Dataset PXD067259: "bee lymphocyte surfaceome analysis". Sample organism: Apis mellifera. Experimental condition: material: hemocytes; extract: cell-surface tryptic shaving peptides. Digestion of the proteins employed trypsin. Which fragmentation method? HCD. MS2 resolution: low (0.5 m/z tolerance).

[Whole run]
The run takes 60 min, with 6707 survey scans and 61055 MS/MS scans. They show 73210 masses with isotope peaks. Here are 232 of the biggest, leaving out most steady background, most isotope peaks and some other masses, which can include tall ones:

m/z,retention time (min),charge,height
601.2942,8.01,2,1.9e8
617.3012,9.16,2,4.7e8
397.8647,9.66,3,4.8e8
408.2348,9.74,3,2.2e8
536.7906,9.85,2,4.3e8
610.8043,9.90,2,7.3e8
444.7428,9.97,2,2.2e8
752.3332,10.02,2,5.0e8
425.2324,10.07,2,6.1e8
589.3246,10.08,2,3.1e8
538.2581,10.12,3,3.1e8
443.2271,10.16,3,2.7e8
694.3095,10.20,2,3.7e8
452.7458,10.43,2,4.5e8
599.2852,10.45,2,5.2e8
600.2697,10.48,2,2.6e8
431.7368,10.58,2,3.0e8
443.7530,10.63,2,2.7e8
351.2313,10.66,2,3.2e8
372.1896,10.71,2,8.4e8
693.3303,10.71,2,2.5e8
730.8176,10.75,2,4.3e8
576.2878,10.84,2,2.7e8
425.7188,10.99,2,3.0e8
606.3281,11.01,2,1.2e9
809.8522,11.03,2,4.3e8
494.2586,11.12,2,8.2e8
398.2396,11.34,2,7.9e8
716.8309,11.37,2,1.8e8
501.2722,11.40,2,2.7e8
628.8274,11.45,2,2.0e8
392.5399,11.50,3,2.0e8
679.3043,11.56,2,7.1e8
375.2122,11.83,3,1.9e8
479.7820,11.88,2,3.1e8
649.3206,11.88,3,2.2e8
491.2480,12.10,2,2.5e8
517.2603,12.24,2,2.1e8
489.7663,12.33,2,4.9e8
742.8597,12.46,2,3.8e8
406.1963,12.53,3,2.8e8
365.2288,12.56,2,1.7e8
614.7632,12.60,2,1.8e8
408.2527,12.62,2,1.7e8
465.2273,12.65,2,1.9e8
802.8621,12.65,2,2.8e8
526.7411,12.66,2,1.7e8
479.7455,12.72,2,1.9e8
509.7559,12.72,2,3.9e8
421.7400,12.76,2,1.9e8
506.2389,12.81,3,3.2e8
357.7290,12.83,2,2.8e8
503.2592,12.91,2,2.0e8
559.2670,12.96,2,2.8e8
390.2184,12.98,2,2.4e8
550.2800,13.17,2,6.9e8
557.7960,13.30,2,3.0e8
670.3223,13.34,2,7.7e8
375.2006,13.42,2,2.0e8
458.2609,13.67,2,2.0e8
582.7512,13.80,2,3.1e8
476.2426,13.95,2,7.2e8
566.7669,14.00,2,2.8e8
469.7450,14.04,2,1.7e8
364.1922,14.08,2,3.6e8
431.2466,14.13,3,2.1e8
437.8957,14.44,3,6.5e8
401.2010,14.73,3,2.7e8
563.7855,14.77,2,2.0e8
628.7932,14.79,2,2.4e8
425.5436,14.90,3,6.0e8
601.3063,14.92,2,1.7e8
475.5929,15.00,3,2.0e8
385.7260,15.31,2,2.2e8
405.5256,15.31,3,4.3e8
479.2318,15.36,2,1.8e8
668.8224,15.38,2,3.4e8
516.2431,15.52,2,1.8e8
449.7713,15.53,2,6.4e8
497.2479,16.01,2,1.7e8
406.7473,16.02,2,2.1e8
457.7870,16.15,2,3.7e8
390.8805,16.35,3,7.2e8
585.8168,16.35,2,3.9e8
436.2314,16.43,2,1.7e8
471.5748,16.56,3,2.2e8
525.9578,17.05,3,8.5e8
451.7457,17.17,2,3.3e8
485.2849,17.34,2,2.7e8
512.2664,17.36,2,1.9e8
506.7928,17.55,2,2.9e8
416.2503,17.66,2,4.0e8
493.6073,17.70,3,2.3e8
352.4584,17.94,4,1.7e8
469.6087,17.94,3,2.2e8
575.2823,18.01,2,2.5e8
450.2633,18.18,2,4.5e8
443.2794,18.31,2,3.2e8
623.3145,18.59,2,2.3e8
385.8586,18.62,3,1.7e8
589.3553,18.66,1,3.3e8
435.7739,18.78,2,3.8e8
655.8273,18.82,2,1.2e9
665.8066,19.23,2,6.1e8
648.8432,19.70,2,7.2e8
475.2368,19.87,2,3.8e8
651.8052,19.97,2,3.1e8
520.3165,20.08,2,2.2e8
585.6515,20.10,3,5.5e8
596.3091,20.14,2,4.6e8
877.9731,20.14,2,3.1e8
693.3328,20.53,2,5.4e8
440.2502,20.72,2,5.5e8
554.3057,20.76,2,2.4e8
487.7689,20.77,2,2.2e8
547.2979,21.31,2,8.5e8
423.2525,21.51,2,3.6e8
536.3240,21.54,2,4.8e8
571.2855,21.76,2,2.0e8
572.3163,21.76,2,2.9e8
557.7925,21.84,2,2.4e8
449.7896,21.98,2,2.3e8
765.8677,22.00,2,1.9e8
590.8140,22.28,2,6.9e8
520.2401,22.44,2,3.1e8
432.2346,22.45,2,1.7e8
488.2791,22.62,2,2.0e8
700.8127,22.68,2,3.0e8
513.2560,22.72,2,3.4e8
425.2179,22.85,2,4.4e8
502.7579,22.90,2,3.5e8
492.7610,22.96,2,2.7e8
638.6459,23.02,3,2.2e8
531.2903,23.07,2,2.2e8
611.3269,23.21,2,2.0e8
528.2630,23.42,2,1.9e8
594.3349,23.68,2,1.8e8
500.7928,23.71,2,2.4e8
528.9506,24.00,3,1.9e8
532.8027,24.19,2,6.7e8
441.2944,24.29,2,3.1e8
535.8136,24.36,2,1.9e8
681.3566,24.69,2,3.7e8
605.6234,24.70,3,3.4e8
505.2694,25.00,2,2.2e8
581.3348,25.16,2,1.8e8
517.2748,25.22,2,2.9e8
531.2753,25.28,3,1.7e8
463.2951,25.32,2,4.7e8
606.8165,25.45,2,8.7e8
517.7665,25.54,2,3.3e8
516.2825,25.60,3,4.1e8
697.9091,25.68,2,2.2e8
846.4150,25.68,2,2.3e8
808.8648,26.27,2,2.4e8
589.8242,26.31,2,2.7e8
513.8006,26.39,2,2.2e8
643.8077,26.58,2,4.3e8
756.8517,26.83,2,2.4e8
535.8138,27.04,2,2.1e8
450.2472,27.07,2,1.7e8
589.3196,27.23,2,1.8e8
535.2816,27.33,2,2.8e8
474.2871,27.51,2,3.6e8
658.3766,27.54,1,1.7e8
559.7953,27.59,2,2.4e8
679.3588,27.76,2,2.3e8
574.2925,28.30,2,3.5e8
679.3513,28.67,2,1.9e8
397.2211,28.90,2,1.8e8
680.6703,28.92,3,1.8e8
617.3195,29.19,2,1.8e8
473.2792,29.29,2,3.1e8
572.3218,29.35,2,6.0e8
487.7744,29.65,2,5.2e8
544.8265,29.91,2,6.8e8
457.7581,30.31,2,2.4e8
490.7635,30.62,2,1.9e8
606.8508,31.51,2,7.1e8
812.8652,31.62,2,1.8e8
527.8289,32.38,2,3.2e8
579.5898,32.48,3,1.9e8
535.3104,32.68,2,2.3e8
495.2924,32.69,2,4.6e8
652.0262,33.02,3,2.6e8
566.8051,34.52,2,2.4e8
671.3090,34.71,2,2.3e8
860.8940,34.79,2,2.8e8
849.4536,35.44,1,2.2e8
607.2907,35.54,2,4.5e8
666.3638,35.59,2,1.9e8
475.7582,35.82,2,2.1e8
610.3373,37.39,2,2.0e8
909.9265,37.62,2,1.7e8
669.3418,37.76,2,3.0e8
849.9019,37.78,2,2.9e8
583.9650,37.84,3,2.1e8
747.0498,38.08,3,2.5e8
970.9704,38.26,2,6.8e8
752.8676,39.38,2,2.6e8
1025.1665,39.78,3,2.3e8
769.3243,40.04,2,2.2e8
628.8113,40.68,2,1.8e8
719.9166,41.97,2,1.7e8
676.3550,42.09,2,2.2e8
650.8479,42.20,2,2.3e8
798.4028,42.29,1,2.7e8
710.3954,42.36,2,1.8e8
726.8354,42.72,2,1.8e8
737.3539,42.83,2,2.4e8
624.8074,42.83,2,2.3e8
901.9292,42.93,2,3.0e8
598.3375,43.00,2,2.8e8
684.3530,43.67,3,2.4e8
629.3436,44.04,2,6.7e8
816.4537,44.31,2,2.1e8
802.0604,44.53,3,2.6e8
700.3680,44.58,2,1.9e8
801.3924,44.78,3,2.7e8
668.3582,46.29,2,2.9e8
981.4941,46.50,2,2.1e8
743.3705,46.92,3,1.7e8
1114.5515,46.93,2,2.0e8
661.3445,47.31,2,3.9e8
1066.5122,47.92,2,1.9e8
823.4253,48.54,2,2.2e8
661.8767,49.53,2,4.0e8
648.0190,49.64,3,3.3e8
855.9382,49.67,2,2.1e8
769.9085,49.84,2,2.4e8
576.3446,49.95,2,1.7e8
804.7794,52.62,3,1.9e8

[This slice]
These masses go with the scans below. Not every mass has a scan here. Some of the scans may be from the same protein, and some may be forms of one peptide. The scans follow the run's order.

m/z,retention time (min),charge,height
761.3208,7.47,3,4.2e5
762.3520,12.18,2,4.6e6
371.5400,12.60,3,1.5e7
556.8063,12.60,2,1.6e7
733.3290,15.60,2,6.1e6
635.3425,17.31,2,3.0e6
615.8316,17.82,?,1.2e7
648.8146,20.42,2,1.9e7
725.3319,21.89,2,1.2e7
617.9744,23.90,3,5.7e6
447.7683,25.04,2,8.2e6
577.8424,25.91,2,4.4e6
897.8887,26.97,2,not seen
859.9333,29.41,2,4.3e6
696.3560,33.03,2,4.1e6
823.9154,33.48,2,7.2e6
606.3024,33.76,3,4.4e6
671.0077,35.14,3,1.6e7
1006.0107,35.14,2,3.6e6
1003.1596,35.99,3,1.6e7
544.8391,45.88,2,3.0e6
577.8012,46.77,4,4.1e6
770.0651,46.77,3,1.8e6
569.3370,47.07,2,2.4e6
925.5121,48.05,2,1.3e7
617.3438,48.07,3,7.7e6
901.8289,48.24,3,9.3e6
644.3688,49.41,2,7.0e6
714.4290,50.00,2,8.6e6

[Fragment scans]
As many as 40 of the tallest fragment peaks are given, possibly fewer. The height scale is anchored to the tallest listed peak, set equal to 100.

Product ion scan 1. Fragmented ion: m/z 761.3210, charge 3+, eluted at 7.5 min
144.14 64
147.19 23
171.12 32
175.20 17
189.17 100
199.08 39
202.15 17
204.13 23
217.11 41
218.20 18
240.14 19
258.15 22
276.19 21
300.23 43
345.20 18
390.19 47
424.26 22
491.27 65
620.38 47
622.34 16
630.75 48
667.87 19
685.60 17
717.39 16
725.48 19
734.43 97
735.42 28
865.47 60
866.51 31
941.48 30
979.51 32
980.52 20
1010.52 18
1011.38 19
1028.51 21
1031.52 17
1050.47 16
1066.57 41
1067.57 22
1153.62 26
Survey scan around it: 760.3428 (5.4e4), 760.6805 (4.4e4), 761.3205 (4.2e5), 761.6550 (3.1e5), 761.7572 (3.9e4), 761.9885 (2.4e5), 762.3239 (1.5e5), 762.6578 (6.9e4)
ID: DTTEANHTASTSSNMNETNEK (0.99)
Source protein: Sequestosome-1 (LOC408686, A0A7M7R5H0)
Peak assignments:
m/z 147.19: y1
m/z 189.17: a2
m/z 199.08: b2-H2O
m/z 217.11: b2
m/z 258.15: y2-H2O
m/z 276.19: y2
m/z 300.23: b3-H2O
m/z 390.19: y3
m/z 491.27: y4
m/z 620.38: y5
m/z 734.43: y6
m/z 735.42: y6 isotope
m/z 865.47: y7
m/z 866.51: y7 isotope
m/z 941.48: b9
m/z 979.51: y8
m/z 980.52: y8 isotope
m/z 1010.52: b10-H2O
m/z 1028.51: b10
m/z 1066.57: y9
m/z 1067.57: y9 isotope
m/z 1153.62: y10

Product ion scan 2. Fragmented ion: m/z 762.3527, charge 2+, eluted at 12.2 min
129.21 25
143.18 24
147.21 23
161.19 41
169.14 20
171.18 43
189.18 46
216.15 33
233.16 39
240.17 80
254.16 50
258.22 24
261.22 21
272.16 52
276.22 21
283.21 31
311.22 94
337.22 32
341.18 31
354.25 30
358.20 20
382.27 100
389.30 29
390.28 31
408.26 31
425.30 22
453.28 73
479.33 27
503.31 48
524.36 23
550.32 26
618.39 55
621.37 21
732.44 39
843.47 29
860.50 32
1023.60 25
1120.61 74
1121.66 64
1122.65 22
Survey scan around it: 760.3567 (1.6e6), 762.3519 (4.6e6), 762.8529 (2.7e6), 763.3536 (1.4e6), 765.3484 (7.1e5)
ID: STTNPYQNDLNEK (0.99)
Source protein: Sequestosome-1 (LOC408686, A0A7M7R5H0)
Peak assignments:
m/z 129.21: y1-H2O
m/z 147.21: y1
m/z 161.19: a2
m/z 171.18: b2-H2O
m/z 189.18: b2
m/z 258.22: y2-H2O
m/z 272.16: b3-H2O
m/z 276.22: y2
m/z 390.28: y3
m/z 503.31: y4
m/z 618.39: y5
m/z 732.44: y6
m/z 843.47: y7-NH3
m/z 860.50: y7
m/z 1023.60: y8
m/z 1120.61: y9
m/z 1121.66: y9 isotope

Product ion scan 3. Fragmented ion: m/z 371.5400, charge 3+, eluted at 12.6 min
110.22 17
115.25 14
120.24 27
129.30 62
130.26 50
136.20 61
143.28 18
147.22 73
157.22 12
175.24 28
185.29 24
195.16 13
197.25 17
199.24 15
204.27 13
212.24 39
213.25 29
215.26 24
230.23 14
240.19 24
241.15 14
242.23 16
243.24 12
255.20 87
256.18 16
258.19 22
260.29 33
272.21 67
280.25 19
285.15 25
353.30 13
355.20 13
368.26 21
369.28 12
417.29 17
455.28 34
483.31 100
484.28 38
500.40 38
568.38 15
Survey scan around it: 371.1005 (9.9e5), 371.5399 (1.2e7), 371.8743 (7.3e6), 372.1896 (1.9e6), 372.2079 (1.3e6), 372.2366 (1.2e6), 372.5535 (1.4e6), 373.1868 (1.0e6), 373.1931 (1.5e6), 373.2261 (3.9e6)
ID: DRPNIQELK (0.99)
Source protein: Enoyl-[acyl-carrier-protein] reductase, mitochondrial (LOC411662, A0A7M7R813)
Peak assignments:
m/z 147.22: y1
m/z 185.29: b3 2+
m/z 242.23: b4 2+ or y2-H2O
m/z 260.29: y2
m/z 272.21: b2
m/z 483.31: b4
m/z 484.28: b4 isotope

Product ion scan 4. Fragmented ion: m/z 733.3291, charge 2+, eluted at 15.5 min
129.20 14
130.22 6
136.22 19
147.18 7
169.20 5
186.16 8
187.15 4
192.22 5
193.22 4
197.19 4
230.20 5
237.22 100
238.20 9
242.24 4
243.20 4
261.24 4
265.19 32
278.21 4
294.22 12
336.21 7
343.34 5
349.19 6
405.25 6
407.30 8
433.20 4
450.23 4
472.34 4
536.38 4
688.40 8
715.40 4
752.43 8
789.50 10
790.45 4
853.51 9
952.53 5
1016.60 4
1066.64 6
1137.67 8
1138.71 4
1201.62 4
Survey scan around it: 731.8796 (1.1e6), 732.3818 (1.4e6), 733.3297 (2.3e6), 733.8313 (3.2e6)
ID: TYANYTSEELM(ox)K (0.99)
Source protein: Enoyl-[acyl-carrier-protein] reductase, mitochondrial (LOC411662, A0A7M7R813)
Peak assignments:
m/z 129.20: y1-H2O
m/z 136.22: immonium Y
m/z 147.18: y1
m/z 237.22: a2
m/z 265.19: b2
m/z 294.22: y2
m/z 336.21: b3
m/z 407.30: y3
m/z 433.20: b4-NH3
m/z 450.23: b4
m/z 536.38: y4
m/z 752.43: y6
m/z 853.51: y7
m/z 1016.60: y8
m/z 1201.62: y10

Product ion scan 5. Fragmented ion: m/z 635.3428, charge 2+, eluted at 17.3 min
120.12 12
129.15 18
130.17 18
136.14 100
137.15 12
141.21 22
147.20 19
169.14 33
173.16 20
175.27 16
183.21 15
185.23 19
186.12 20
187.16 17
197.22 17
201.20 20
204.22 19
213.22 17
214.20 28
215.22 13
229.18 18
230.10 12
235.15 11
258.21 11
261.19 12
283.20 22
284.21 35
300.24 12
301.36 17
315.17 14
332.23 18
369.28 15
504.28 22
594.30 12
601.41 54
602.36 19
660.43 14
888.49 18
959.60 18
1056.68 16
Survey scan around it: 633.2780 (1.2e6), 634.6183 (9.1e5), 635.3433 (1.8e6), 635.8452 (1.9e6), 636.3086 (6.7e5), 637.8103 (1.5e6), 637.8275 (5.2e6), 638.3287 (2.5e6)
ID: VNPADINTIQGK (0.99)
Source protein: Enoyl-[acyl-carrier-protein] reductase, mitochondrial (LOC411662, A0A7M7R813)
Peak assignments:
m/z 129.15: y1-H2O
m/z 147.20: y1
m/z 186.12: a2 or y2-H2O
m/z 197.22: b2-NH3
m/z 204.22: y2
m/z 214.20: b2
m/z 283.20: a3
m/z 315.17: y3-NH3
m/z 332.23: y3
m/z 660.43: y6
m/z 888.49: y8
m/z 959.60: y9
m/z 1056.68: y10

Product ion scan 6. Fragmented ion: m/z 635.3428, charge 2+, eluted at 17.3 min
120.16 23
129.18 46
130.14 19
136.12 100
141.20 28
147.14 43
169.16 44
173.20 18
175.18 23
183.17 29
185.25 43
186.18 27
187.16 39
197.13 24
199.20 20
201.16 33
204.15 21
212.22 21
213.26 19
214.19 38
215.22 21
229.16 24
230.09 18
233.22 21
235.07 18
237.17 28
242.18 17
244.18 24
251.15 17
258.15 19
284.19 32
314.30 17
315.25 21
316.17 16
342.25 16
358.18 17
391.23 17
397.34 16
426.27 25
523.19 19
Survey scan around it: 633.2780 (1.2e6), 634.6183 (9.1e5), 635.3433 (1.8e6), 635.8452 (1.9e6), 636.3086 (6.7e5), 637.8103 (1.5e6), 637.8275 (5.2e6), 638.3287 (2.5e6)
The same precursor as scan 5 and at about the same time. Shared peaks include scan 5's b2, y1 and y2.
ID: VNPADINTIQGK (0.55)
Source protein: Enoyl-[acyl-carrier-protein] reductase, mitochondrial (LOC411662, A0A7M7R813), if the peptide is right
Peak assignments:
m/z 129.18: y1-H2O
m/z 147.14: y1
m/z 197.13: b2-NH3
m/z 204.15: y2
m/z 214.19: b2
m/z 314.30: y3-H2O

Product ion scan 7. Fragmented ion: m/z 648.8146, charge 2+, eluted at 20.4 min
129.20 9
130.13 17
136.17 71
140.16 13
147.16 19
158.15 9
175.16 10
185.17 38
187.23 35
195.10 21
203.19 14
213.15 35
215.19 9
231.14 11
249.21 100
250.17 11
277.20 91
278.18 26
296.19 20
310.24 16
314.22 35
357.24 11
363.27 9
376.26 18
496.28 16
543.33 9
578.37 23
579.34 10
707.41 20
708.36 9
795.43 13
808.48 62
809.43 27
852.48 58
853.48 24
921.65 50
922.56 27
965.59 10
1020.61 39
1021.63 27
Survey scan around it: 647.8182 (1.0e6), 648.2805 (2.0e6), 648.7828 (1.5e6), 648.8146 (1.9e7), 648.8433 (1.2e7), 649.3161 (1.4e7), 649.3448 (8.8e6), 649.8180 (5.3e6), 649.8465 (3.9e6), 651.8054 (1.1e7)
ID: ETTLGGNQWYK (0.99)
Source protein: Alpha-mannosidase (LOC552249, A0A7M7MKD5)
Peak assignments:
m/z 129.20: y1-H2O
m/z 130.13: y1-NH3
m/z 136.17: immonium Y
m/z 147.16: y1
m/z 203.19: a2
m/z 213.15: b2-H2O
m/z 231.14: b2
m/z 310.24: y2
m/z 314.22: b3-H2O
m/z 496.28: y3
m/z 795.43: y6
m/z 852.48: y7
m/z 853.48: y7 isotope
m/z 965.59: y8

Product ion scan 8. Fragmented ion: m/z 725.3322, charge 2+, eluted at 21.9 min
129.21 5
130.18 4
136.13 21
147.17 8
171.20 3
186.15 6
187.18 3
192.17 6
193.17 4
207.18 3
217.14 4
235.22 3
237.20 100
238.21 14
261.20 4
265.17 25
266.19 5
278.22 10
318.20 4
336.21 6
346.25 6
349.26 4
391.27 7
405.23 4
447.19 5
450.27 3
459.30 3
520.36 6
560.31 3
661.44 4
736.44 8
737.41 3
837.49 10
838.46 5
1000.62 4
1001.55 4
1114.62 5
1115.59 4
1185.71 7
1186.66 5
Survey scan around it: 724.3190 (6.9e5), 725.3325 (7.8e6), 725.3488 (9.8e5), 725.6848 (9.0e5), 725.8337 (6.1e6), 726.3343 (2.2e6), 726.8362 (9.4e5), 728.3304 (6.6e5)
Relative to scan 4, the neutral mass is about 15.99 Da lighter. Recurring here: scan 4's b2, b3, b4 and y1. Shifted by that mass: scan 4's y2 to 278.22, y3 to 391.27, y4 to 520.36, y6 to 736.44, y7 to 837.49.
ID: TYANYTSEELMK (0.99)
Source protein: Enoyl-[acyl-carrier-protein] reductase, mitochondrial (LOC411662, A0A7M7R813)
Peak assignments:
m/z 129.21: y1-H2O
m/z 136.13: immonium Y
m/z 147.17: y1
m/z 237.20: a2
m/z 261.20: y2-NH3
m/z 265.17: b2
m/z 278.22: y2
m/z 318.20: b3-H2O
m/z 336.21: b3
m/z 391.27: y3
m/z 450.27: b4
m/z 520.36: y4
m/z 736.44: y6
m/z 737.41: y6 isotope
m/z 837.49: y7
m/z 838.46: y7 isotope
m/z 1000.62: y8
m/z 1114.62: y9
m/z 1115.59: y9 isotope
m/z 1185.71: y10
m/z 1186.66: y10 isotope

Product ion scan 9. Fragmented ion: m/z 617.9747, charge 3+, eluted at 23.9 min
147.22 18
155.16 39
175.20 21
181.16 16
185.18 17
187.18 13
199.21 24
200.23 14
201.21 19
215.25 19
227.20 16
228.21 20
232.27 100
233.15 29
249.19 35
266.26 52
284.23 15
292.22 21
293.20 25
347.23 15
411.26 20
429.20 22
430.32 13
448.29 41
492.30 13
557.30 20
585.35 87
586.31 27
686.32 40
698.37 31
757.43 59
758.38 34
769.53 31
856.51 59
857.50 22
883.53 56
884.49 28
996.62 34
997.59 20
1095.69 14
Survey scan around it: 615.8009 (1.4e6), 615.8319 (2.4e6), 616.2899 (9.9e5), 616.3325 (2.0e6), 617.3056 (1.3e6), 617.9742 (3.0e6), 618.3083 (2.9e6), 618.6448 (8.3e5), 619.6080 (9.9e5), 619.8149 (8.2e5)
ID: HQYQEAVINALHTDGR (0.99)
Source protein: Enoyl-[acyl-carrier-protein] reductase, mitochondrial (LOC411662, A0A7M7R813)
Peak assignments:
m/z 175.20: y1
m/z 215.25: b3 2+ or y2-NH3
m/z 232.27: y2
m/z 249.19: b2-NH3
m/z 266.26: b2
m/z 293.20: y5 2+
m/z 347.23: y3
m/z 411.26: b3-H2O
m/z 429.20: b3
m/z 448.29: y4
m/z 557.30: b4
m/z 585.35: y5
m/z 586.31: y5 isotope
m/z 686.32: b5
m/z 698.37: y6
m/z 757.43: b6
m/z 758.38: b6 isotope
m/z 769.53: y7
m/z 856.51: b7
m/z 857.50: b7 isotope
m/z 883.53: y8
m/z 884.49: y8 isotope
m/z 996.62: y9
m/z 997.59: y9 isotope
m/z 1095.69: y10

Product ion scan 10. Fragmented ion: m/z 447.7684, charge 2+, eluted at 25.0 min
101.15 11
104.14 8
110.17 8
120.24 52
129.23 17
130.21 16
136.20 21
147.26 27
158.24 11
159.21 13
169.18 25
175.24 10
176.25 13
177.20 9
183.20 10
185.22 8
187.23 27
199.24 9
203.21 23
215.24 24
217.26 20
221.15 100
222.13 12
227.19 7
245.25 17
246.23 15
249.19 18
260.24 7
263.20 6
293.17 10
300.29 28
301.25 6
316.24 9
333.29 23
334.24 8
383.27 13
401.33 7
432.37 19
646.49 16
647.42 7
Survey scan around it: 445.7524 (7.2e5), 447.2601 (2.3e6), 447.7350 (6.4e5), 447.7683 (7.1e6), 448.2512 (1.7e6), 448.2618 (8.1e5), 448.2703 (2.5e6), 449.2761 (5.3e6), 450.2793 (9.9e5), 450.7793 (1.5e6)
ID: TFTIVSVK (0.99)
Source protein: Alpha-mannosidase (LOC552249, A0A7M7MKD5)
Peak assignments:
m/z 120.24: immonium F
m/z 129.23: y1-H2O
m/z 147.26: y1
m/z 221.15: a2
m/z 246.23: y2
m/z 249.19: b2
m/z 316.24: y3-NH3
m/z 333.29: y3
m/z 432.37: y4
m/z 646.49: y6
m/z 647.42: y6 isotope

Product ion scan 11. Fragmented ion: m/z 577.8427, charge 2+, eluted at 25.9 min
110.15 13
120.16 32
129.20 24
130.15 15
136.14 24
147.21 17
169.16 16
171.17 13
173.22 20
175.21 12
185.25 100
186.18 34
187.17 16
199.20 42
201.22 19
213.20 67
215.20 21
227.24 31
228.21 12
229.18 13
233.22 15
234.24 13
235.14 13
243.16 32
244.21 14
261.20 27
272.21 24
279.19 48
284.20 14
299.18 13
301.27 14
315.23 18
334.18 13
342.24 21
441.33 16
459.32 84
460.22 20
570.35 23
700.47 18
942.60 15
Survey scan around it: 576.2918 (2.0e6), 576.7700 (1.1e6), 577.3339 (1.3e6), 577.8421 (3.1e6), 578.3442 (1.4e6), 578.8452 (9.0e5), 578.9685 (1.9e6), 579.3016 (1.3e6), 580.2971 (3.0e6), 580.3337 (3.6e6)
ID: VLEILQPTNK (0.99)
Source protein: Sequestosome-1 (LOC408686, A0A7M7R5H0)
Peak assignments:
m/z 129.20: y1-H2O
m/z 147.21: y1
m/z 185.25: a2
m/z 213.20: b2
m/z 243.16: y2-H2O
m/z 261.20: y2
m/z 342.24: b3
m/z 441.33: y4-H2O
m/z 459.32: y4
m/z 460.22: y4 isotope
m/z 570.35: y5-NH3
m/z 700.47: y6
m/z 942.60: y8

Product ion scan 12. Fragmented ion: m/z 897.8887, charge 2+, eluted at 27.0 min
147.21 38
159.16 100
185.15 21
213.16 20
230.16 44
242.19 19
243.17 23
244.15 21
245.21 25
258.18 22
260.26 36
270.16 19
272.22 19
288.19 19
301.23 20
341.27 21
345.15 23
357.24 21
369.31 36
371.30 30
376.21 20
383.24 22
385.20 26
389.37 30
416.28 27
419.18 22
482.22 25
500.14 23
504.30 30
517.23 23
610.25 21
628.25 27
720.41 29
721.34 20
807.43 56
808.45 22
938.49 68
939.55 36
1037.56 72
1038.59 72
ID: DNDGDQIVMSSEDELK (0.99)
Source protein: Sequestosome-1 (LOC408686, A0A7M7R5H0)
Peak assignments:
m/z 147.21: y1
m/z 213.16: b2-NH3
m/z 230.16: b2
m/z 242.19: y2-H2O
m/z 243.17: y2-NH3
m/z 260.26: y2
m/z 345.15: b3
m/z 371.30: y3-H2O
m/z 385.20: b4-NH3
m/z 389.37: y3
m/z 500.14: b5-NH3
m/z 504.30: y4
m/z 517.23: b5
m/z 628.25: b6-NH3
m/z 720.41: y6
m/z 807.43: y7
m/z 808.45: y7 isotope
m/z 938.49: y8
m/z 939.55: y8 isotope
m/z 1037.56: y9

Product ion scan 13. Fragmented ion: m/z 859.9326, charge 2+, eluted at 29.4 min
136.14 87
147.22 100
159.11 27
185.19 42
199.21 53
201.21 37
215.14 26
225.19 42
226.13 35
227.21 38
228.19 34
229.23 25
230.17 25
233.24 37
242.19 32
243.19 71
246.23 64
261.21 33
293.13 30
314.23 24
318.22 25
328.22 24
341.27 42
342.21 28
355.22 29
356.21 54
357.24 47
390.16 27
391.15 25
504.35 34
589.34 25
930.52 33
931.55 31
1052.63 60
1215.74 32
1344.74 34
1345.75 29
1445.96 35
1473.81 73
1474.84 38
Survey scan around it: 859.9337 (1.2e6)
ID: (ac)-SIAQDRPELYEEVK (0.99)
Source protein: Vacuolar protein sorting-associated protein 28 homolog (408783, A0A7M7L0G2)
Peak assignments:
m/z 136.14: immonium Y
m/z 147.22: y1
m/z 215.14: a2
m/z 225.19: b2-H2O
m/z 243.19: b2
m/z 246.23: y2
m/z 314.23: b3
m/z 504.35: y4
m/z 1052.63: b9
m/z 1215.74: b10
m/z 1344.74: b11
m/z 1345.75: b11 isotope
m/z 1473.81: b12
m/z 1474.84: b12 isotope

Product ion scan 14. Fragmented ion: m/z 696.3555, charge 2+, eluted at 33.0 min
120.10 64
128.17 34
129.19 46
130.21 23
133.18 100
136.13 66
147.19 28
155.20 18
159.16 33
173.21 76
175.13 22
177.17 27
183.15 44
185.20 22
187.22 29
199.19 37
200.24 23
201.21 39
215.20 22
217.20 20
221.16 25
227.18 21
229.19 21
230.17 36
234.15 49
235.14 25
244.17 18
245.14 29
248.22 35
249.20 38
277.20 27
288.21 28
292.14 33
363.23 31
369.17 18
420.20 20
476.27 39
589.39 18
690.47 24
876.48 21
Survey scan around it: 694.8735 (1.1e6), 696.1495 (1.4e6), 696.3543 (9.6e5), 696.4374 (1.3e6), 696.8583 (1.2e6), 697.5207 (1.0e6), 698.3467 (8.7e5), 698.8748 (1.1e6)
ID: VTADEWTIIDTK (0.99)
Source protein: Sequestosome-1 (LOC408686, A0A7M7R5H0)
Peak assignments:
m/z 129.19: y1-H2O
m/z 147.19: y1
m/z 159.16: immonium W
m/z 173.21: a2
m/z 183.15: b2-H2O
m/z 201.21: b2
m/z 244.17: a3
m/z 248.22: y2
m/z 363.23: y3
m/z 369.17: b4-H2O
m/z 476.27: y4
m/z 589.39: y5
m/z 690.47: y6
m/z 876.48: y7

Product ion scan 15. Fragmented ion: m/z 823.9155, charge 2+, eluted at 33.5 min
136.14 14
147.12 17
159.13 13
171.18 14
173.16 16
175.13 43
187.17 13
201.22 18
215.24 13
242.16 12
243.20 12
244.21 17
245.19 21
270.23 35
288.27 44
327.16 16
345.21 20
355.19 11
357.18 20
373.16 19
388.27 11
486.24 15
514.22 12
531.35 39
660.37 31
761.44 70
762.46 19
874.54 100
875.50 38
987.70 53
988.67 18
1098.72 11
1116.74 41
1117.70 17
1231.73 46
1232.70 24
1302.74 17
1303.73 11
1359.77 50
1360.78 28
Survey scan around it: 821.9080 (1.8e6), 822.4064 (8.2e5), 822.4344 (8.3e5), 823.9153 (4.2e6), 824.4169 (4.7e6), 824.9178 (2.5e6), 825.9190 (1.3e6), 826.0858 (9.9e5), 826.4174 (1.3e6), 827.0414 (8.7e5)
ID: SSLGADEILTENEIR (0.99)
Source protein: Enoyl-[acyl-carrier-protein] reductase, mitochondrial (LOC411662, A0A7M7R813)
Peak assignments:
m/z 147.12: a2
m/z 175.13: b2 or y1
m/z 270.23: b3-H2O or y2-H2O
m/z 288.27: y2 or b3
m/z 327.16: b4-H2O
m/z 345.21: b4
m/z 388.27: a5
m/z 531.35: y4 or b6
m/z 660.37: y5 or b7
m/z 761.44: y6
m/z 762.46: y6 isotope
m/z 874.54: y7
m/z 875.50: y7 isotope
m/z 987.70: y8
m/z 988.67: y8 isotope
m/z 1098.72: y9-H2O or b11-H2O
m/z 1116.74: y9
m/z 1117.70: y9 isotope
m/z 1231.73: y10
m/z 1232.70: y10 isotope
m/z 1302.74: y11
m/z 1303.73: y11 isotope
m/z 1359.77: y12
m/z 1360.78: y12 isotope

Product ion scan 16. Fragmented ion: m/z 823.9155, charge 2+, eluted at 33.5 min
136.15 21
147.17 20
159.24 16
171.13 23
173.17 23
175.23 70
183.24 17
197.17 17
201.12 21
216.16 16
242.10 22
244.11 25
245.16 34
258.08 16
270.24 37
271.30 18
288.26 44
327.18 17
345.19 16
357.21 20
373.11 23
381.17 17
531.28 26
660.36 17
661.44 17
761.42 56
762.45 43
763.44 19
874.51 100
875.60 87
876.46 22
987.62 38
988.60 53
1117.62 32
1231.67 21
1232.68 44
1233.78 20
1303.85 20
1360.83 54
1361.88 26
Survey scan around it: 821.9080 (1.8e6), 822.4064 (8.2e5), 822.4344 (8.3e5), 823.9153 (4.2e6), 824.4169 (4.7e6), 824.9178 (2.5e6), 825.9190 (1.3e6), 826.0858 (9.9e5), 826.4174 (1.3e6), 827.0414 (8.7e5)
The same precursor as scan 15 and at about the same time. Recurring here: scan 15's b4, y6, y7, y8 and y10.
ID: SSLGADEILTENEIR (0.99)
Source protein: Enoyl-[acyl-carrier-protein] reductase, mitochondrial (LOC411662, A0A7M7R813)
Peak assignments:
m/z 147.17: a2
m/z 175.23: y1
m/z 270.24: b3-H2O or y2-H2O
m/z 288.26: y2
m/z 327.18: b4-H2O
m/z 345.19: b4
m/z 531.28: b6 or y4
m/z 660.36: y5 or b7
m/z 761.42: y6
m/z 874.51: y7
m/z 987.62: y8
m/z 1231.67: y10

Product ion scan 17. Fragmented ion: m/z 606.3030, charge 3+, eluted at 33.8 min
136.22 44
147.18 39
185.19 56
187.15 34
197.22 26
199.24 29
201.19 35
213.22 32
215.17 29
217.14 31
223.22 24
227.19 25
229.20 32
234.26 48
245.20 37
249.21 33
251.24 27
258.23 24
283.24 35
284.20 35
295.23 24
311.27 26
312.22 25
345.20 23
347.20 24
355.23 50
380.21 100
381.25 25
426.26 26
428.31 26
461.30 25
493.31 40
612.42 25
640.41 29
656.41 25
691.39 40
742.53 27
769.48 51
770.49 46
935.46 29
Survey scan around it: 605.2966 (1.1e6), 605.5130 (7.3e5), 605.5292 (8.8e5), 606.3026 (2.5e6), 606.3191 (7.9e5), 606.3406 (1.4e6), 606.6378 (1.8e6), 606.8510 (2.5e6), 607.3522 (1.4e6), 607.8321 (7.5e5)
ID: LEHIFEIDETENLSK (0.99)
Source protein: Alpha-mannosidase (LOC552249, A0A7M7MKD5)
Peak assignments:
m/z 147.18: y1
m/z 215.17: a2
m/z 234.26: y2
m/z 347.20: y3
m/z 380.21: b3
m/z 381.25: b3 isotope
m/z 461.30: y4
m/z 493.31: b4
m/z 612.42: a5
m/z 640.41: b5
m/z 691.39: y6
m/z 769.48: b6
m/z 935.46: y8

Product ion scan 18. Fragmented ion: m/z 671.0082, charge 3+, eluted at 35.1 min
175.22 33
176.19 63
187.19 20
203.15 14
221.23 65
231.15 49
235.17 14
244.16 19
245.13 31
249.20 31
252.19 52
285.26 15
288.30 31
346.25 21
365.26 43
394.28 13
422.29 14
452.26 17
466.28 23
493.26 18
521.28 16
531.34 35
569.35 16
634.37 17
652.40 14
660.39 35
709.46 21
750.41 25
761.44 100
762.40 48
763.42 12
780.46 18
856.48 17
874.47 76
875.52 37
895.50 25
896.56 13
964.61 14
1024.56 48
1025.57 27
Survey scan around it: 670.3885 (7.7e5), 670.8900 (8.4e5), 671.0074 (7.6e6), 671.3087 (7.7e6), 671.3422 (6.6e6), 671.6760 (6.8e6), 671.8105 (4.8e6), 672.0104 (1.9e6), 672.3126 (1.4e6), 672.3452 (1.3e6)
Compared with scan 15, this peptide measures about 364.19 Da heavier. The peaks in common include that scan's y6 and y7. Moved by the same mass: that scan's b4 to 709.46 (b7 here).
ID: NHLSSLGADEILTENEIR (0.99)
Source protein: Enoyl-[acyl-carrier-protein] reductase, mitochondrial (LOC411662, A0A7M7R813)
Peak assignments:
m/z 175.22: y1
m/z 235.17: b2-NH3
m/z 252.19: b2
m/z 288.30: y2
m/z 365.26: b3
m/z 452.26: b4
m/z 521.28: b5-H2O
m/z 531.34: y4
m/z 569.35: b11 2+
m/z 634.37: b6-H2O
m/z 652.40: b6
m/z 660.39: y5
m/z 709.46: b7
m/z 761.44: y6
m/z 762.40: y6 isotope
m/z 780.46: b8 or y14 2+
m/z 856.48: y7-H2O
m/z 874.47: y7
m/z 875.52: y7 isotope
m/z 895.50: b9
m/z 896.56: b9 isotope
m/z 1024.56: b10
m/z 1025.57: b10 isotope

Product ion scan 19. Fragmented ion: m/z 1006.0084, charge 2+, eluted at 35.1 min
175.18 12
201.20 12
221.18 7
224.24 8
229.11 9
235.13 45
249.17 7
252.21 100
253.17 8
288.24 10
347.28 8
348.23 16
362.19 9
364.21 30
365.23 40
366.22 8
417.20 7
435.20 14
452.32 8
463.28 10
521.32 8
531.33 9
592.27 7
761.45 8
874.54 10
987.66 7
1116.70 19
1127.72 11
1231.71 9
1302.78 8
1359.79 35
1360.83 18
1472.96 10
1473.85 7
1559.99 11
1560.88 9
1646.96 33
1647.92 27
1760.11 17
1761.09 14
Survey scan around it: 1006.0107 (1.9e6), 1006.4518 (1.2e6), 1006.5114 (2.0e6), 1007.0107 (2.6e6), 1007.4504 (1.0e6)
Same neutral mass as scan 18, at another charge and at about the same time. Recurring here: scan 18's b2, b3, b4, y1, y2, y4, y6 and y7.
ID: NHLSSLGADEILTENEIR (0.99)
Source protein: Enoyl-[acyl-carrier-protein] reductase, mitochondrial (LOC411662, A0A7M7R813)
Peak assignments:
m/z 175.18: y1
m/z 224.24: a2
m/z 235.13: b2-NH3
m/z 252.21: b2
m/z 288.24: y2
m/z 347.28: b3-H2O
m/z 348.23: b3-NH3
m/z 365.23: b3
m/z 366.22: b3 isotope
m/z 417.20: y3
m/z 435.20: b4-NH3
m/z 452.32: b4
m/z 521.32: b5-H2O
m/z 531.33: y4
m/z 761.45: y6
m/z 874.54: y7
m/z 987.66: y8
m/z 1116.70: y9
m/z 1231.71: y10
m/z 1302.78: y11
m/z 1359.79: y12
m/z 1360.83: y12 isotope
m/z 1472.96: y13
m/z 1473.85: y13 isotope
m/z 1559.99: y14
m/z 1560.88: y14 isotope
m/z 1646.96: y15
m/z 1647.92: y15 isotope
m/z 1760.11: y16
m/z 1761.09: y16 isotope

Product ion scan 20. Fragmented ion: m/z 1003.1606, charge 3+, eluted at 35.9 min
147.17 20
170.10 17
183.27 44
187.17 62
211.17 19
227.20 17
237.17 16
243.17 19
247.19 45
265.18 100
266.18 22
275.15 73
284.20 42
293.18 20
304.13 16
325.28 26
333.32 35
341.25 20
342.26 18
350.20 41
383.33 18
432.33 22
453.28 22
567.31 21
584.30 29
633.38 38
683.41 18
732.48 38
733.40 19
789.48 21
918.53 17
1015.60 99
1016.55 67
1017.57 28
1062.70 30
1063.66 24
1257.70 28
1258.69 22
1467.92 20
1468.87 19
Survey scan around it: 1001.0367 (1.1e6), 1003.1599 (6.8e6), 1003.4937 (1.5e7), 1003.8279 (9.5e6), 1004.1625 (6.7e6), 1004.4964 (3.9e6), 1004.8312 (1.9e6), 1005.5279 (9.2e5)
ID: EYGEPADVLHVTTQPINQPENNEVSVK (0.90)
Source protein: Enoyl-[acyl-carrier-protein] reductase, mitochondrial (LOC411662, A0A7M7R813)
Peak assignments:
m/z 147.17: y1
m/z 265.18: a2
m/z 275.15: b2-H2O
m/z 293.18: b2
m/z 333.32: y3
m/z 350.20: b3
m/z 432.33: y4
m/z 789.48: y7
m/z 918.53: y8
m/z 1015.60: y9
m/z 1016.55: y9 isotope
m/z 1257.70: y11
m/z 1258.69: y11 isotope
m/z 1467.92: y13
m/z 1468.87: y13 isotope

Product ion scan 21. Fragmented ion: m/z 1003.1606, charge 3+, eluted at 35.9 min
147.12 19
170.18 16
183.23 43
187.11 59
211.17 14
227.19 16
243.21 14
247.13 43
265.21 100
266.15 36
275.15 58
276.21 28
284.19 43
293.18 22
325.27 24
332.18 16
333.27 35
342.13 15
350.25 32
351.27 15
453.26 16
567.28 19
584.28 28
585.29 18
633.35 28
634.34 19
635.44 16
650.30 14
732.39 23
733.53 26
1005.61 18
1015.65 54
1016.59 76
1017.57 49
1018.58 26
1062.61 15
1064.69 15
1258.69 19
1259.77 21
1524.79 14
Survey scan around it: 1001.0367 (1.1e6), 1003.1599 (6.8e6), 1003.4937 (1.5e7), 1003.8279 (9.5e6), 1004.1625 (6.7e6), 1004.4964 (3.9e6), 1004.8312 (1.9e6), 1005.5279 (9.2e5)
The same precursor as scan 20 and at about the same time. Recurring here: scan 20's b2, b3, y1, y3 and y9.
ID: EYGEPADVLHVTTQPINQPENNEVSVK (0.60)
Source protein: Enoyl-[acyl-carrier-protein] reductase, mitochondrial (LOC411662, A0A7M7R813), if the peptide is right
Peak assignments:
m/z 147.12: y1
m/z 265.21: a2
m/z 275.15: b2-H2O
m/z 293.18: b2
m/z 332.18: b3-H2O
m/z 333.27: y3
m/z 350.25: b3
m/z 1015.65: y9

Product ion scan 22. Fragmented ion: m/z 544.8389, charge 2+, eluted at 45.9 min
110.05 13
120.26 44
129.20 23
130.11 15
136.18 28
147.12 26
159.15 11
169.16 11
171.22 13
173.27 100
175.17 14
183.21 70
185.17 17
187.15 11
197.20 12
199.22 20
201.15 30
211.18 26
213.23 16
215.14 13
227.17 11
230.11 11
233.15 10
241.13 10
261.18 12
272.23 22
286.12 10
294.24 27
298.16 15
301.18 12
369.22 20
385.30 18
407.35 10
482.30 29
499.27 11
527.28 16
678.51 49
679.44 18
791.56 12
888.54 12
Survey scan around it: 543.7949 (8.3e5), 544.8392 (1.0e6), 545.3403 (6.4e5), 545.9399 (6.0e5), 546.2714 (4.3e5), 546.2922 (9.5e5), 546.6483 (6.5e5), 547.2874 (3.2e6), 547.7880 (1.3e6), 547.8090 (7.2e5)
ID: TVPISALIFK (0.99)
Source protein: Enoyl-[acyl-carrier-protein] reductase, mitochondrial (LOC411662, A0A7M7R813)
Peak assignments:
m/z 120.26: immonium F
m/z 129.20: y1-H2O
m/z 147.12: y1
m/z 173.27: a2
m/z 183.21: b2-H2O
m/z 201.15: b2
m/z 294.24: y2
m/z 298.16: b3
m/z 407.35: y3
m/z 678.51: y6
m/z 679.44: y6 isotope
m/z 791.56: y7
m/z 888.54: y8

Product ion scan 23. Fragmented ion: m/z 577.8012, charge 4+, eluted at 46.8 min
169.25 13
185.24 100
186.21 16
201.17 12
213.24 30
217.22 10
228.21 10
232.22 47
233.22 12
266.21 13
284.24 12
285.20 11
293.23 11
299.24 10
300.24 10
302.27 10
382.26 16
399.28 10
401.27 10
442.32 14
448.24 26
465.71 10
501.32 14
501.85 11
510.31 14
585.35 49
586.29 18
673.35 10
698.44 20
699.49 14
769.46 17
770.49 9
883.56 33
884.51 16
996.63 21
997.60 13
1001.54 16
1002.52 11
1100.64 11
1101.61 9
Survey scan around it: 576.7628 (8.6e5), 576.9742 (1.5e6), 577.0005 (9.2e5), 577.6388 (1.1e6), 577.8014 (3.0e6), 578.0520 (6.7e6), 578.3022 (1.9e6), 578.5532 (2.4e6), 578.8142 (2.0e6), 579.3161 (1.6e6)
Against scan 9, the neutral mass is about 456.27 Da heavier. Recurring here: that scan's y2, y4, y5, y6, y7, y8 and y9.
ID: LVPFHQYQEAVINALHTDGR (0.90)
Source protein: Enoyl-[acyl-carrier-protein] reductase, mitochondrial (LOC411662, A0A7M7R813)
Peak assignments:
m/z 185.24: a2
m/z 213.24: b2
m/z 232.22: y2
m/z 293.23: y5 2+ or b3-NH3
m/z 442.32: y8 2+
m/z 448.24: y4
m/z 585.35: y5
m/z 586.29: y5 isotope
m/z 698.44: y6
m/z 769.46: y7
m/z 883.56: y8
m/z 884.51: y8 isotope
m/z 996.63: y9
m/z 997.60: y9 isotope

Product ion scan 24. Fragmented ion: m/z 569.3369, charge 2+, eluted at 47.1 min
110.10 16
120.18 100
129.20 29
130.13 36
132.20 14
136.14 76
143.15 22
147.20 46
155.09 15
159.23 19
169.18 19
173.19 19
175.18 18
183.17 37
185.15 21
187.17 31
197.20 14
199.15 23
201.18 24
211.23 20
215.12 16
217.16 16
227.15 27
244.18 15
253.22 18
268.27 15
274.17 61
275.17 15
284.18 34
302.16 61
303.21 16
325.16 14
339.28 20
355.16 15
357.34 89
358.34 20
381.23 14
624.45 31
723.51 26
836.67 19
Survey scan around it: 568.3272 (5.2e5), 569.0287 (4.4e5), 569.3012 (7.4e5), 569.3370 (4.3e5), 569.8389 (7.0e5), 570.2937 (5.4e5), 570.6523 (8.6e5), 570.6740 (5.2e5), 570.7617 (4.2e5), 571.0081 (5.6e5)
ID: DWLVGPIPIK (0.99)
Source protein: Alpha-mannosidase (LOC552249, A0A7M7MKD5)
Peak assignments:
m/z 129.20: y1-H2O
m/z 130.13: y1-NH3
m/z 147.20: y1
m/z 159.23: immonium W
m/z 274.17: a2
m/z 284.18: b2-H2O or y5 2+
m/z 302.16: b2
m/z 339.28: y3-H2O
m/z 357.34: y3
m/z 358.34: y3 isotope
m/z 624.45: y6
m/z 723.51: y7
m/z 836.67: y8

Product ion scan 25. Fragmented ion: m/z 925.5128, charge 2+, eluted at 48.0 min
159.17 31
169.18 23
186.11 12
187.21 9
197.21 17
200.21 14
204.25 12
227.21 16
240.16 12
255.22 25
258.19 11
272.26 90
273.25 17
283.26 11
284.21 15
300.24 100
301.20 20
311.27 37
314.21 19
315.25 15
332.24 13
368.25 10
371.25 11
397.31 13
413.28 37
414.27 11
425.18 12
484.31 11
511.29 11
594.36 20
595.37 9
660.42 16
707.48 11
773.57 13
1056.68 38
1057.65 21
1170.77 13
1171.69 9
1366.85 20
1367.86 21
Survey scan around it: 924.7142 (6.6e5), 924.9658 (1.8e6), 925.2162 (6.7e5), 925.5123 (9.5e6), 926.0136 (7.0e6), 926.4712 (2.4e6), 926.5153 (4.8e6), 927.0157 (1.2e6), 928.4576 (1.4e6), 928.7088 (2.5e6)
Compared with scan 5, this peptide measures about 580.34 Da heavier. The peaks in common include that scan's y2, y3, y6 and y10.
ID: WLLAPVNPADINTIQGK (0.99)
Source protein: Enoyl-[acyl-carrier-protein] reductase, mitochondrial (LOC411662, A0A7M7R813)
Peak assignments:
m/z 186.11: y2-H2O
m/z 204.25: y2
m/z 272.26: a2
m/z 283.26: b2-NH3
m/z 300.24: b2
m/z 314.21: y3-H2O
m/z 332.24: y3
m/z 413.28: b3
m/z 414.27: b3 isotope
m/z 484.31: b4
m/z 660.42: y6
m/z 773.57: y7
m/z 1056.68: y10
m/z 1057.65: y10 isotope
m/z 1170.77: y11
m/z 1171.69: y11 isotope
m/z 1366.85: y13
m/z 1367.86: y13 isotope

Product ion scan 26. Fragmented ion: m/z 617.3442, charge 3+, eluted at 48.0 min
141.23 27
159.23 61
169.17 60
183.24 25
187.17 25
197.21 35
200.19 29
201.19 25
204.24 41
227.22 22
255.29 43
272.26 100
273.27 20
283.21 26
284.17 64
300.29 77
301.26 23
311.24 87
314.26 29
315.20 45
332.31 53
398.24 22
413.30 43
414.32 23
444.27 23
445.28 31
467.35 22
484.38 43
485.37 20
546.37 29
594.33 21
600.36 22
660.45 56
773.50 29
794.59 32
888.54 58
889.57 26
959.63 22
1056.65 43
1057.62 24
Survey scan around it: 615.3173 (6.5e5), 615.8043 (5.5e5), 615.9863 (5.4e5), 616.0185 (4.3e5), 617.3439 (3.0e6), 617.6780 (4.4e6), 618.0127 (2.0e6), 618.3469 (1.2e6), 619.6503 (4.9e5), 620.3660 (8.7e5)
Same neutral mass as scan 25, in a different charge state and at about the same time. The peaks in common include that scan's b2, b3, b4, y2, y3, y6, y7 and y10.
ID: WLLAPVNPADINTIQGK (0.99)
Source protein: Enoyl-[acyl-carrier-protein] reductase, mitochondrial (LOC411662, A0A7M7R813)
Peak assignments:
m/z 159.23: immonium W
m/z 187.17: y2-NH3
m/z 204.24: y2
m/z 272.26: a2
m/z 283.21: b2-NH3
m/z 300.29: b2
m/z 314.26: y3-H2O
m/z 315.20: y3-NH3
m/z 332.31: y3
m/z 413.30: b3
m/z 445.28: y4
m/z 467.35: b4-NH3
m/z 484.38: b4
m/z 546.37: y5
m/z 660.45: y6
m/z 773.50: y7
m/z 794.59: b7
m/z 888.54: y8
m/z 889.57: y8 isotope
m/z 959.63: y9
m/z 1056.65: y10
m/z 1057.62: y10 isotope

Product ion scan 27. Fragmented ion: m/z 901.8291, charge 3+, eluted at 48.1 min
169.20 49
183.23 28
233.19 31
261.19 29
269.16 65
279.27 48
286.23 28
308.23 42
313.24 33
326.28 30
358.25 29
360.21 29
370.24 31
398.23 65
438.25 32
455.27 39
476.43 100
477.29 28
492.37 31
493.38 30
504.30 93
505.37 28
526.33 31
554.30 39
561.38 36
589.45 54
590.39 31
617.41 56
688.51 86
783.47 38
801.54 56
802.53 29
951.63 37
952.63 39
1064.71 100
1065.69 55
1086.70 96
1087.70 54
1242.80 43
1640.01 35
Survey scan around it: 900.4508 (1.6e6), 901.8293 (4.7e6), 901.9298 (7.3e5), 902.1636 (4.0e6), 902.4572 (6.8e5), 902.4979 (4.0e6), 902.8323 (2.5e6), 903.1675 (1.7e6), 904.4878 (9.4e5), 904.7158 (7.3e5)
ID: YPSKPPLPAIPGNEGVGEVIAIGSNVK (0.99)
Source protein: Enoyl-[acyl-carrier-protein] reductase, mitochondrial (LOC411662, A0A7M7R813)
Peak assignments:
m/z 233.19: a2
m/z 261.19: b2
m/z 360.21: y3
m/z 476.43: b4 or b9 2+
m/z 504.30: y5
m/z 505.37: y5 isotope
m/z 617.41: y6
m/z 688.51: y7
m/z 783.47: b7
m/z 801.54: y8
m/z 802.53: y8 isotope
m/z 951.63: b9
m/z 1064.71: b10
m/z 1065.69: b10 isotope
m/z 1086.70: y11
m/z 1087.70: y11 isotope
m/z 1242.80: y13
m/z 1640.01: y17

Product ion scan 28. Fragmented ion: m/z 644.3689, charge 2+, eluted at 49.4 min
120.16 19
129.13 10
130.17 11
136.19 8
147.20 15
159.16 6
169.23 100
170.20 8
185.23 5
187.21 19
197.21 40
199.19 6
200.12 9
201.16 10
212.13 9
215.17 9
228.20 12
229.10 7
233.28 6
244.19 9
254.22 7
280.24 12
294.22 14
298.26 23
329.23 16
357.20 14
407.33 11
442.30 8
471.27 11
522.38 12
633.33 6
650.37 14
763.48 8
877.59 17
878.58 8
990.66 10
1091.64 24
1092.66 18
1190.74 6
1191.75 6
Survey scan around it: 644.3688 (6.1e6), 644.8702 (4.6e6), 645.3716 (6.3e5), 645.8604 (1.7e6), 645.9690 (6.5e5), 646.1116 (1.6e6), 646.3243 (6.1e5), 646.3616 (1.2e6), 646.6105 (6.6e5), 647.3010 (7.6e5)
ID: PVTINIQDLFK (0.99)
Source protein: Alpha-mannosidase (LOC552249, A0A7M7MKD5)
Peak assignments:
m/z 120.16: immonium F
m/z 129.13: y1-H2O
m/z 130.17: y1-NH3
m/z 147.20: y1
m/z 169.23: a2
m/z 197.21: b2
m/z 280.24: b3-H2O
m/z 294.22: y2
m/z 298.26: b3
m/z 407.33: y3
m/z 522.38: y4
m/z 633.33: y5-NH3
m/z 650.37: y5
m/z 763.48: y6
m/z 877.59: y7
m/z 878.58: y7 isotope
m/z 990.66: y8
m/z 1091.64: y9
m/z 1092.66: y9 isotope
m/z 1190.74: y10
m/z 1191.75: y10 isotope

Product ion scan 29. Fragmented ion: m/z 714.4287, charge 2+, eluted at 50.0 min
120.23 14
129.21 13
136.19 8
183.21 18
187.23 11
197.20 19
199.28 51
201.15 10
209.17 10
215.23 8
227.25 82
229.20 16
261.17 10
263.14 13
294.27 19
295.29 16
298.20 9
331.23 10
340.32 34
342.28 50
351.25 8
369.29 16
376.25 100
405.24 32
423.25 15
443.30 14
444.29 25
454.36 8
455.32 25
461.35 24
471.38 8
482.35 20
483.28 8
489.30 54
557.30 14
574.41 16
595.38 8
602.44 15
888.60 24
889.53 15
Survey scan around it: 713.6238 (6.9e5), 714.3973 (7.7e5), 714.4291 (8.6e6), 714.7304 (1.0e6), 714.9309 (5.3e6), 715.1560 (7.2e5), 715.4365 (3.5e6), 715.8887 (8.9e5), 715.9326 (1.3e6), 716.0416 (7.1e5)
ID: EPLTVPISALIFK (0.90)
Source protein: Enoyl-[acyl-carrier-protein] reductase, mitochondrial (LOC411662, A0A7M7R813)
Peak assignments:
m/z 120.23: immonium F
m/z 129.21: y1-H2O
m/z 199.28: a2
m/z 209.17: b2-H2O
m/z 227.25: b2
m/z 294.27: y2
m/z 340.32: b3
m/z 423.25: b4-H2O
m/z 574.41: y5-NH3
m/z 888.60: y8
m/z 889.53: y8 isotope

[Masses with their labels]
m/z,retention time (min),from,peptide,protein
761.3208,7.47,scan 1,DTTEANHTASTSSNMNETNEK,Sequestosome-1 (A0A7M7R5H0)
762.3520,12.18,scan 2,STTNPYQNDLNEK,Sequestosome-1 (A0A7M7R5H0)
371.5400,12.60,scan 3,DRPNIQELK,"Enoyl-[acyl-carrier-protein] reductase, mitochondrial (A0A7M7R813)"
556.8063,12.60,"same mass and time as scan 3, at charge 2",DRPNIQELK,"Enoyl-[acyl-carrier-protein] reductase, mitochondrial (A0A7M7R813)"
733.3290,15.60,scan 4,TYANYTSEELM(ox)K,"Enoyl-[acyl-carrier-protein] reductase, mitochondrial (A0A7M7R813)"
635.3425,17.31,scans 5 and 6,VNPADINTIQGK,"Enoyl-[acyl-carrier-protein] reductase, mitochondrial (A0A7M7R813)"
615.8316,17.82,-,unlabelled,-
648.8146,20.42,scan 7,ETTLGGNQWYK,Alpha-mannosidase (A0A7M7MKD5)
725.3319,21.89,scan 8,TYANYTSEELMK,"Enoyl-[acyl-carrier-protein] reductase, mitochondrial (A0A7M7R813)"
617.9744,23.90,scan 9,HQYQEAVINALHTDGR,"Enoyl-[acyl-carrier-protein] reductase, mitochondrial (A0A7M7R813)"
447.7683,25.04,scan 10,TFTIVSVK,Alpha-mannosidase (A0A7M7MKD5)
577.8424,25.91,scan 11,VLEILQPTNK,Sequestosome-1 (A0A7M7R5H0)
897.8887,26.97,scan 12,DNDGDQIVMSSEDELK,Sequestosome-1 (A0A7M7R5H0)
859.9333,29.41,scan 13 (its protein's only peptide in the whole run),(ac)-SIAQDRPELYEEVK,Vacuolar protein sorting-associated protein 28 homolog (A0A7M7L0G2) (rests on one peptide)
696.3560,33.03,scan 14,VTADEWTIIDTK,Sequestosome-1 (A0A7M7R5H0)
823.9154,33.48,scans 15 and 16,SSLGADEILTENEIR,"Enoyl-[acyl-carrier-protein] reductase, mitochondrial (A0A7M7R813)"
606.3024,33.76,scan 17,LEHIFEIDETENLSK,Alpha-mannosidase (A0A7M7MKD5)
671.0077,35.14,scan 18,NHLSSLGADEILTENEIR,"Enoyl-[acyl-carrier-protein] reductase, mitochondrial (A0A7M7R813)"
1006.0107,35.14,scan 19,NHLSSLGADEILTENEIR,"Enoyl-[acyl-carrier-protein] reductase, mitochondrial (A0A7M7R813)"
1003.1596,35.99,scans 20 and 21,EYGEPADVLHVTTQPINQPENNEVSVK,"Enoyl-[acyl-carrier-protein] reductase, mitochondrial (A0A7M7R813)"
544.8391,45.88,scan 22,TVPISALIFK,"Enoyl-[acyl-carrier-protein] reductase, mitochondrial (A0A7M7R813)"
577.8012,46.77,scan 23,LVPFHQYQEAVINALHTDGR,"Enoyl-[acyl-carrier-protein] reductase, mitochondrial (A0A7M7R813)"
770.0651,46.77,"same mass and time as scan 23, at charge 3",LVPFHQYQEAVINALHTDGR,"Enoyl-[acyl-carrier-protein] reductase, mitochondrial (A0A7M7R813)"
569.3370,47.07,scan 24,DWLVGPIPIK,Alpha-mannosidase (A0A7M7MKD5)
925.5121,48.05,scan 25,WLLAPVNPADINTIQGK,"Enoyl-[acyl-carrier-protein] reductase, mitochondrial (A0A7M7R813)"
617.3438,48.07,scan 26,WLLAPVNPADINTIQGK,"Enoyl-[acyl-carrier-protein] reductase, mitochondrial (A0A7M7R813)"
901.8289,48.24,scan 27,YPSKPPLPAIPGNEGVGEVIAIGSNVK,"Enoyl-[acyl-carrier-protein] reductase, mitochondrial (A0A7M7R813)"
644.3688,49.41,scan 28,PVTINIQDLFK,Alpha-mannosidase (A0A7M7MKD5)
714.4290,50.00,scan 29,EPLTVPISALIFK,"Enoyl-[acyl-carrier-protein] reductase, mitochondrial (A0A7M7R813)"

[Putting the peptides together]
- Scans 1, 2, 11, 12 and 14: 5 peptides of Sequestosome-1 (LOC408686, A0A7M7R5H0). These scans cover residues 57-72, 102-114, 293-325 and 391-400 of its 401 residues.
- Scans 3, 4, 5, 8, 9, 15, 16, 18, 19, 20, 22, 23, 25, 26, 27 and 29: 12 peptides of Enoyl-[acyl-carrier-protein] reductase, mitochondrial (LOC411662, A0A7M7R813). These scans cover residues 42-112, 132-143, 209-235, 282-294 and 339-358 of its 370 residues. Scans 6 and 21 may belong here too.
- Scans 7, 10, 17, 24 and 28: 5 peptides of Alpha-mannosidase (LOC552249, A0A7M7MKD5). These scans cover residues 684-693 and 899-943 of its 999 residues.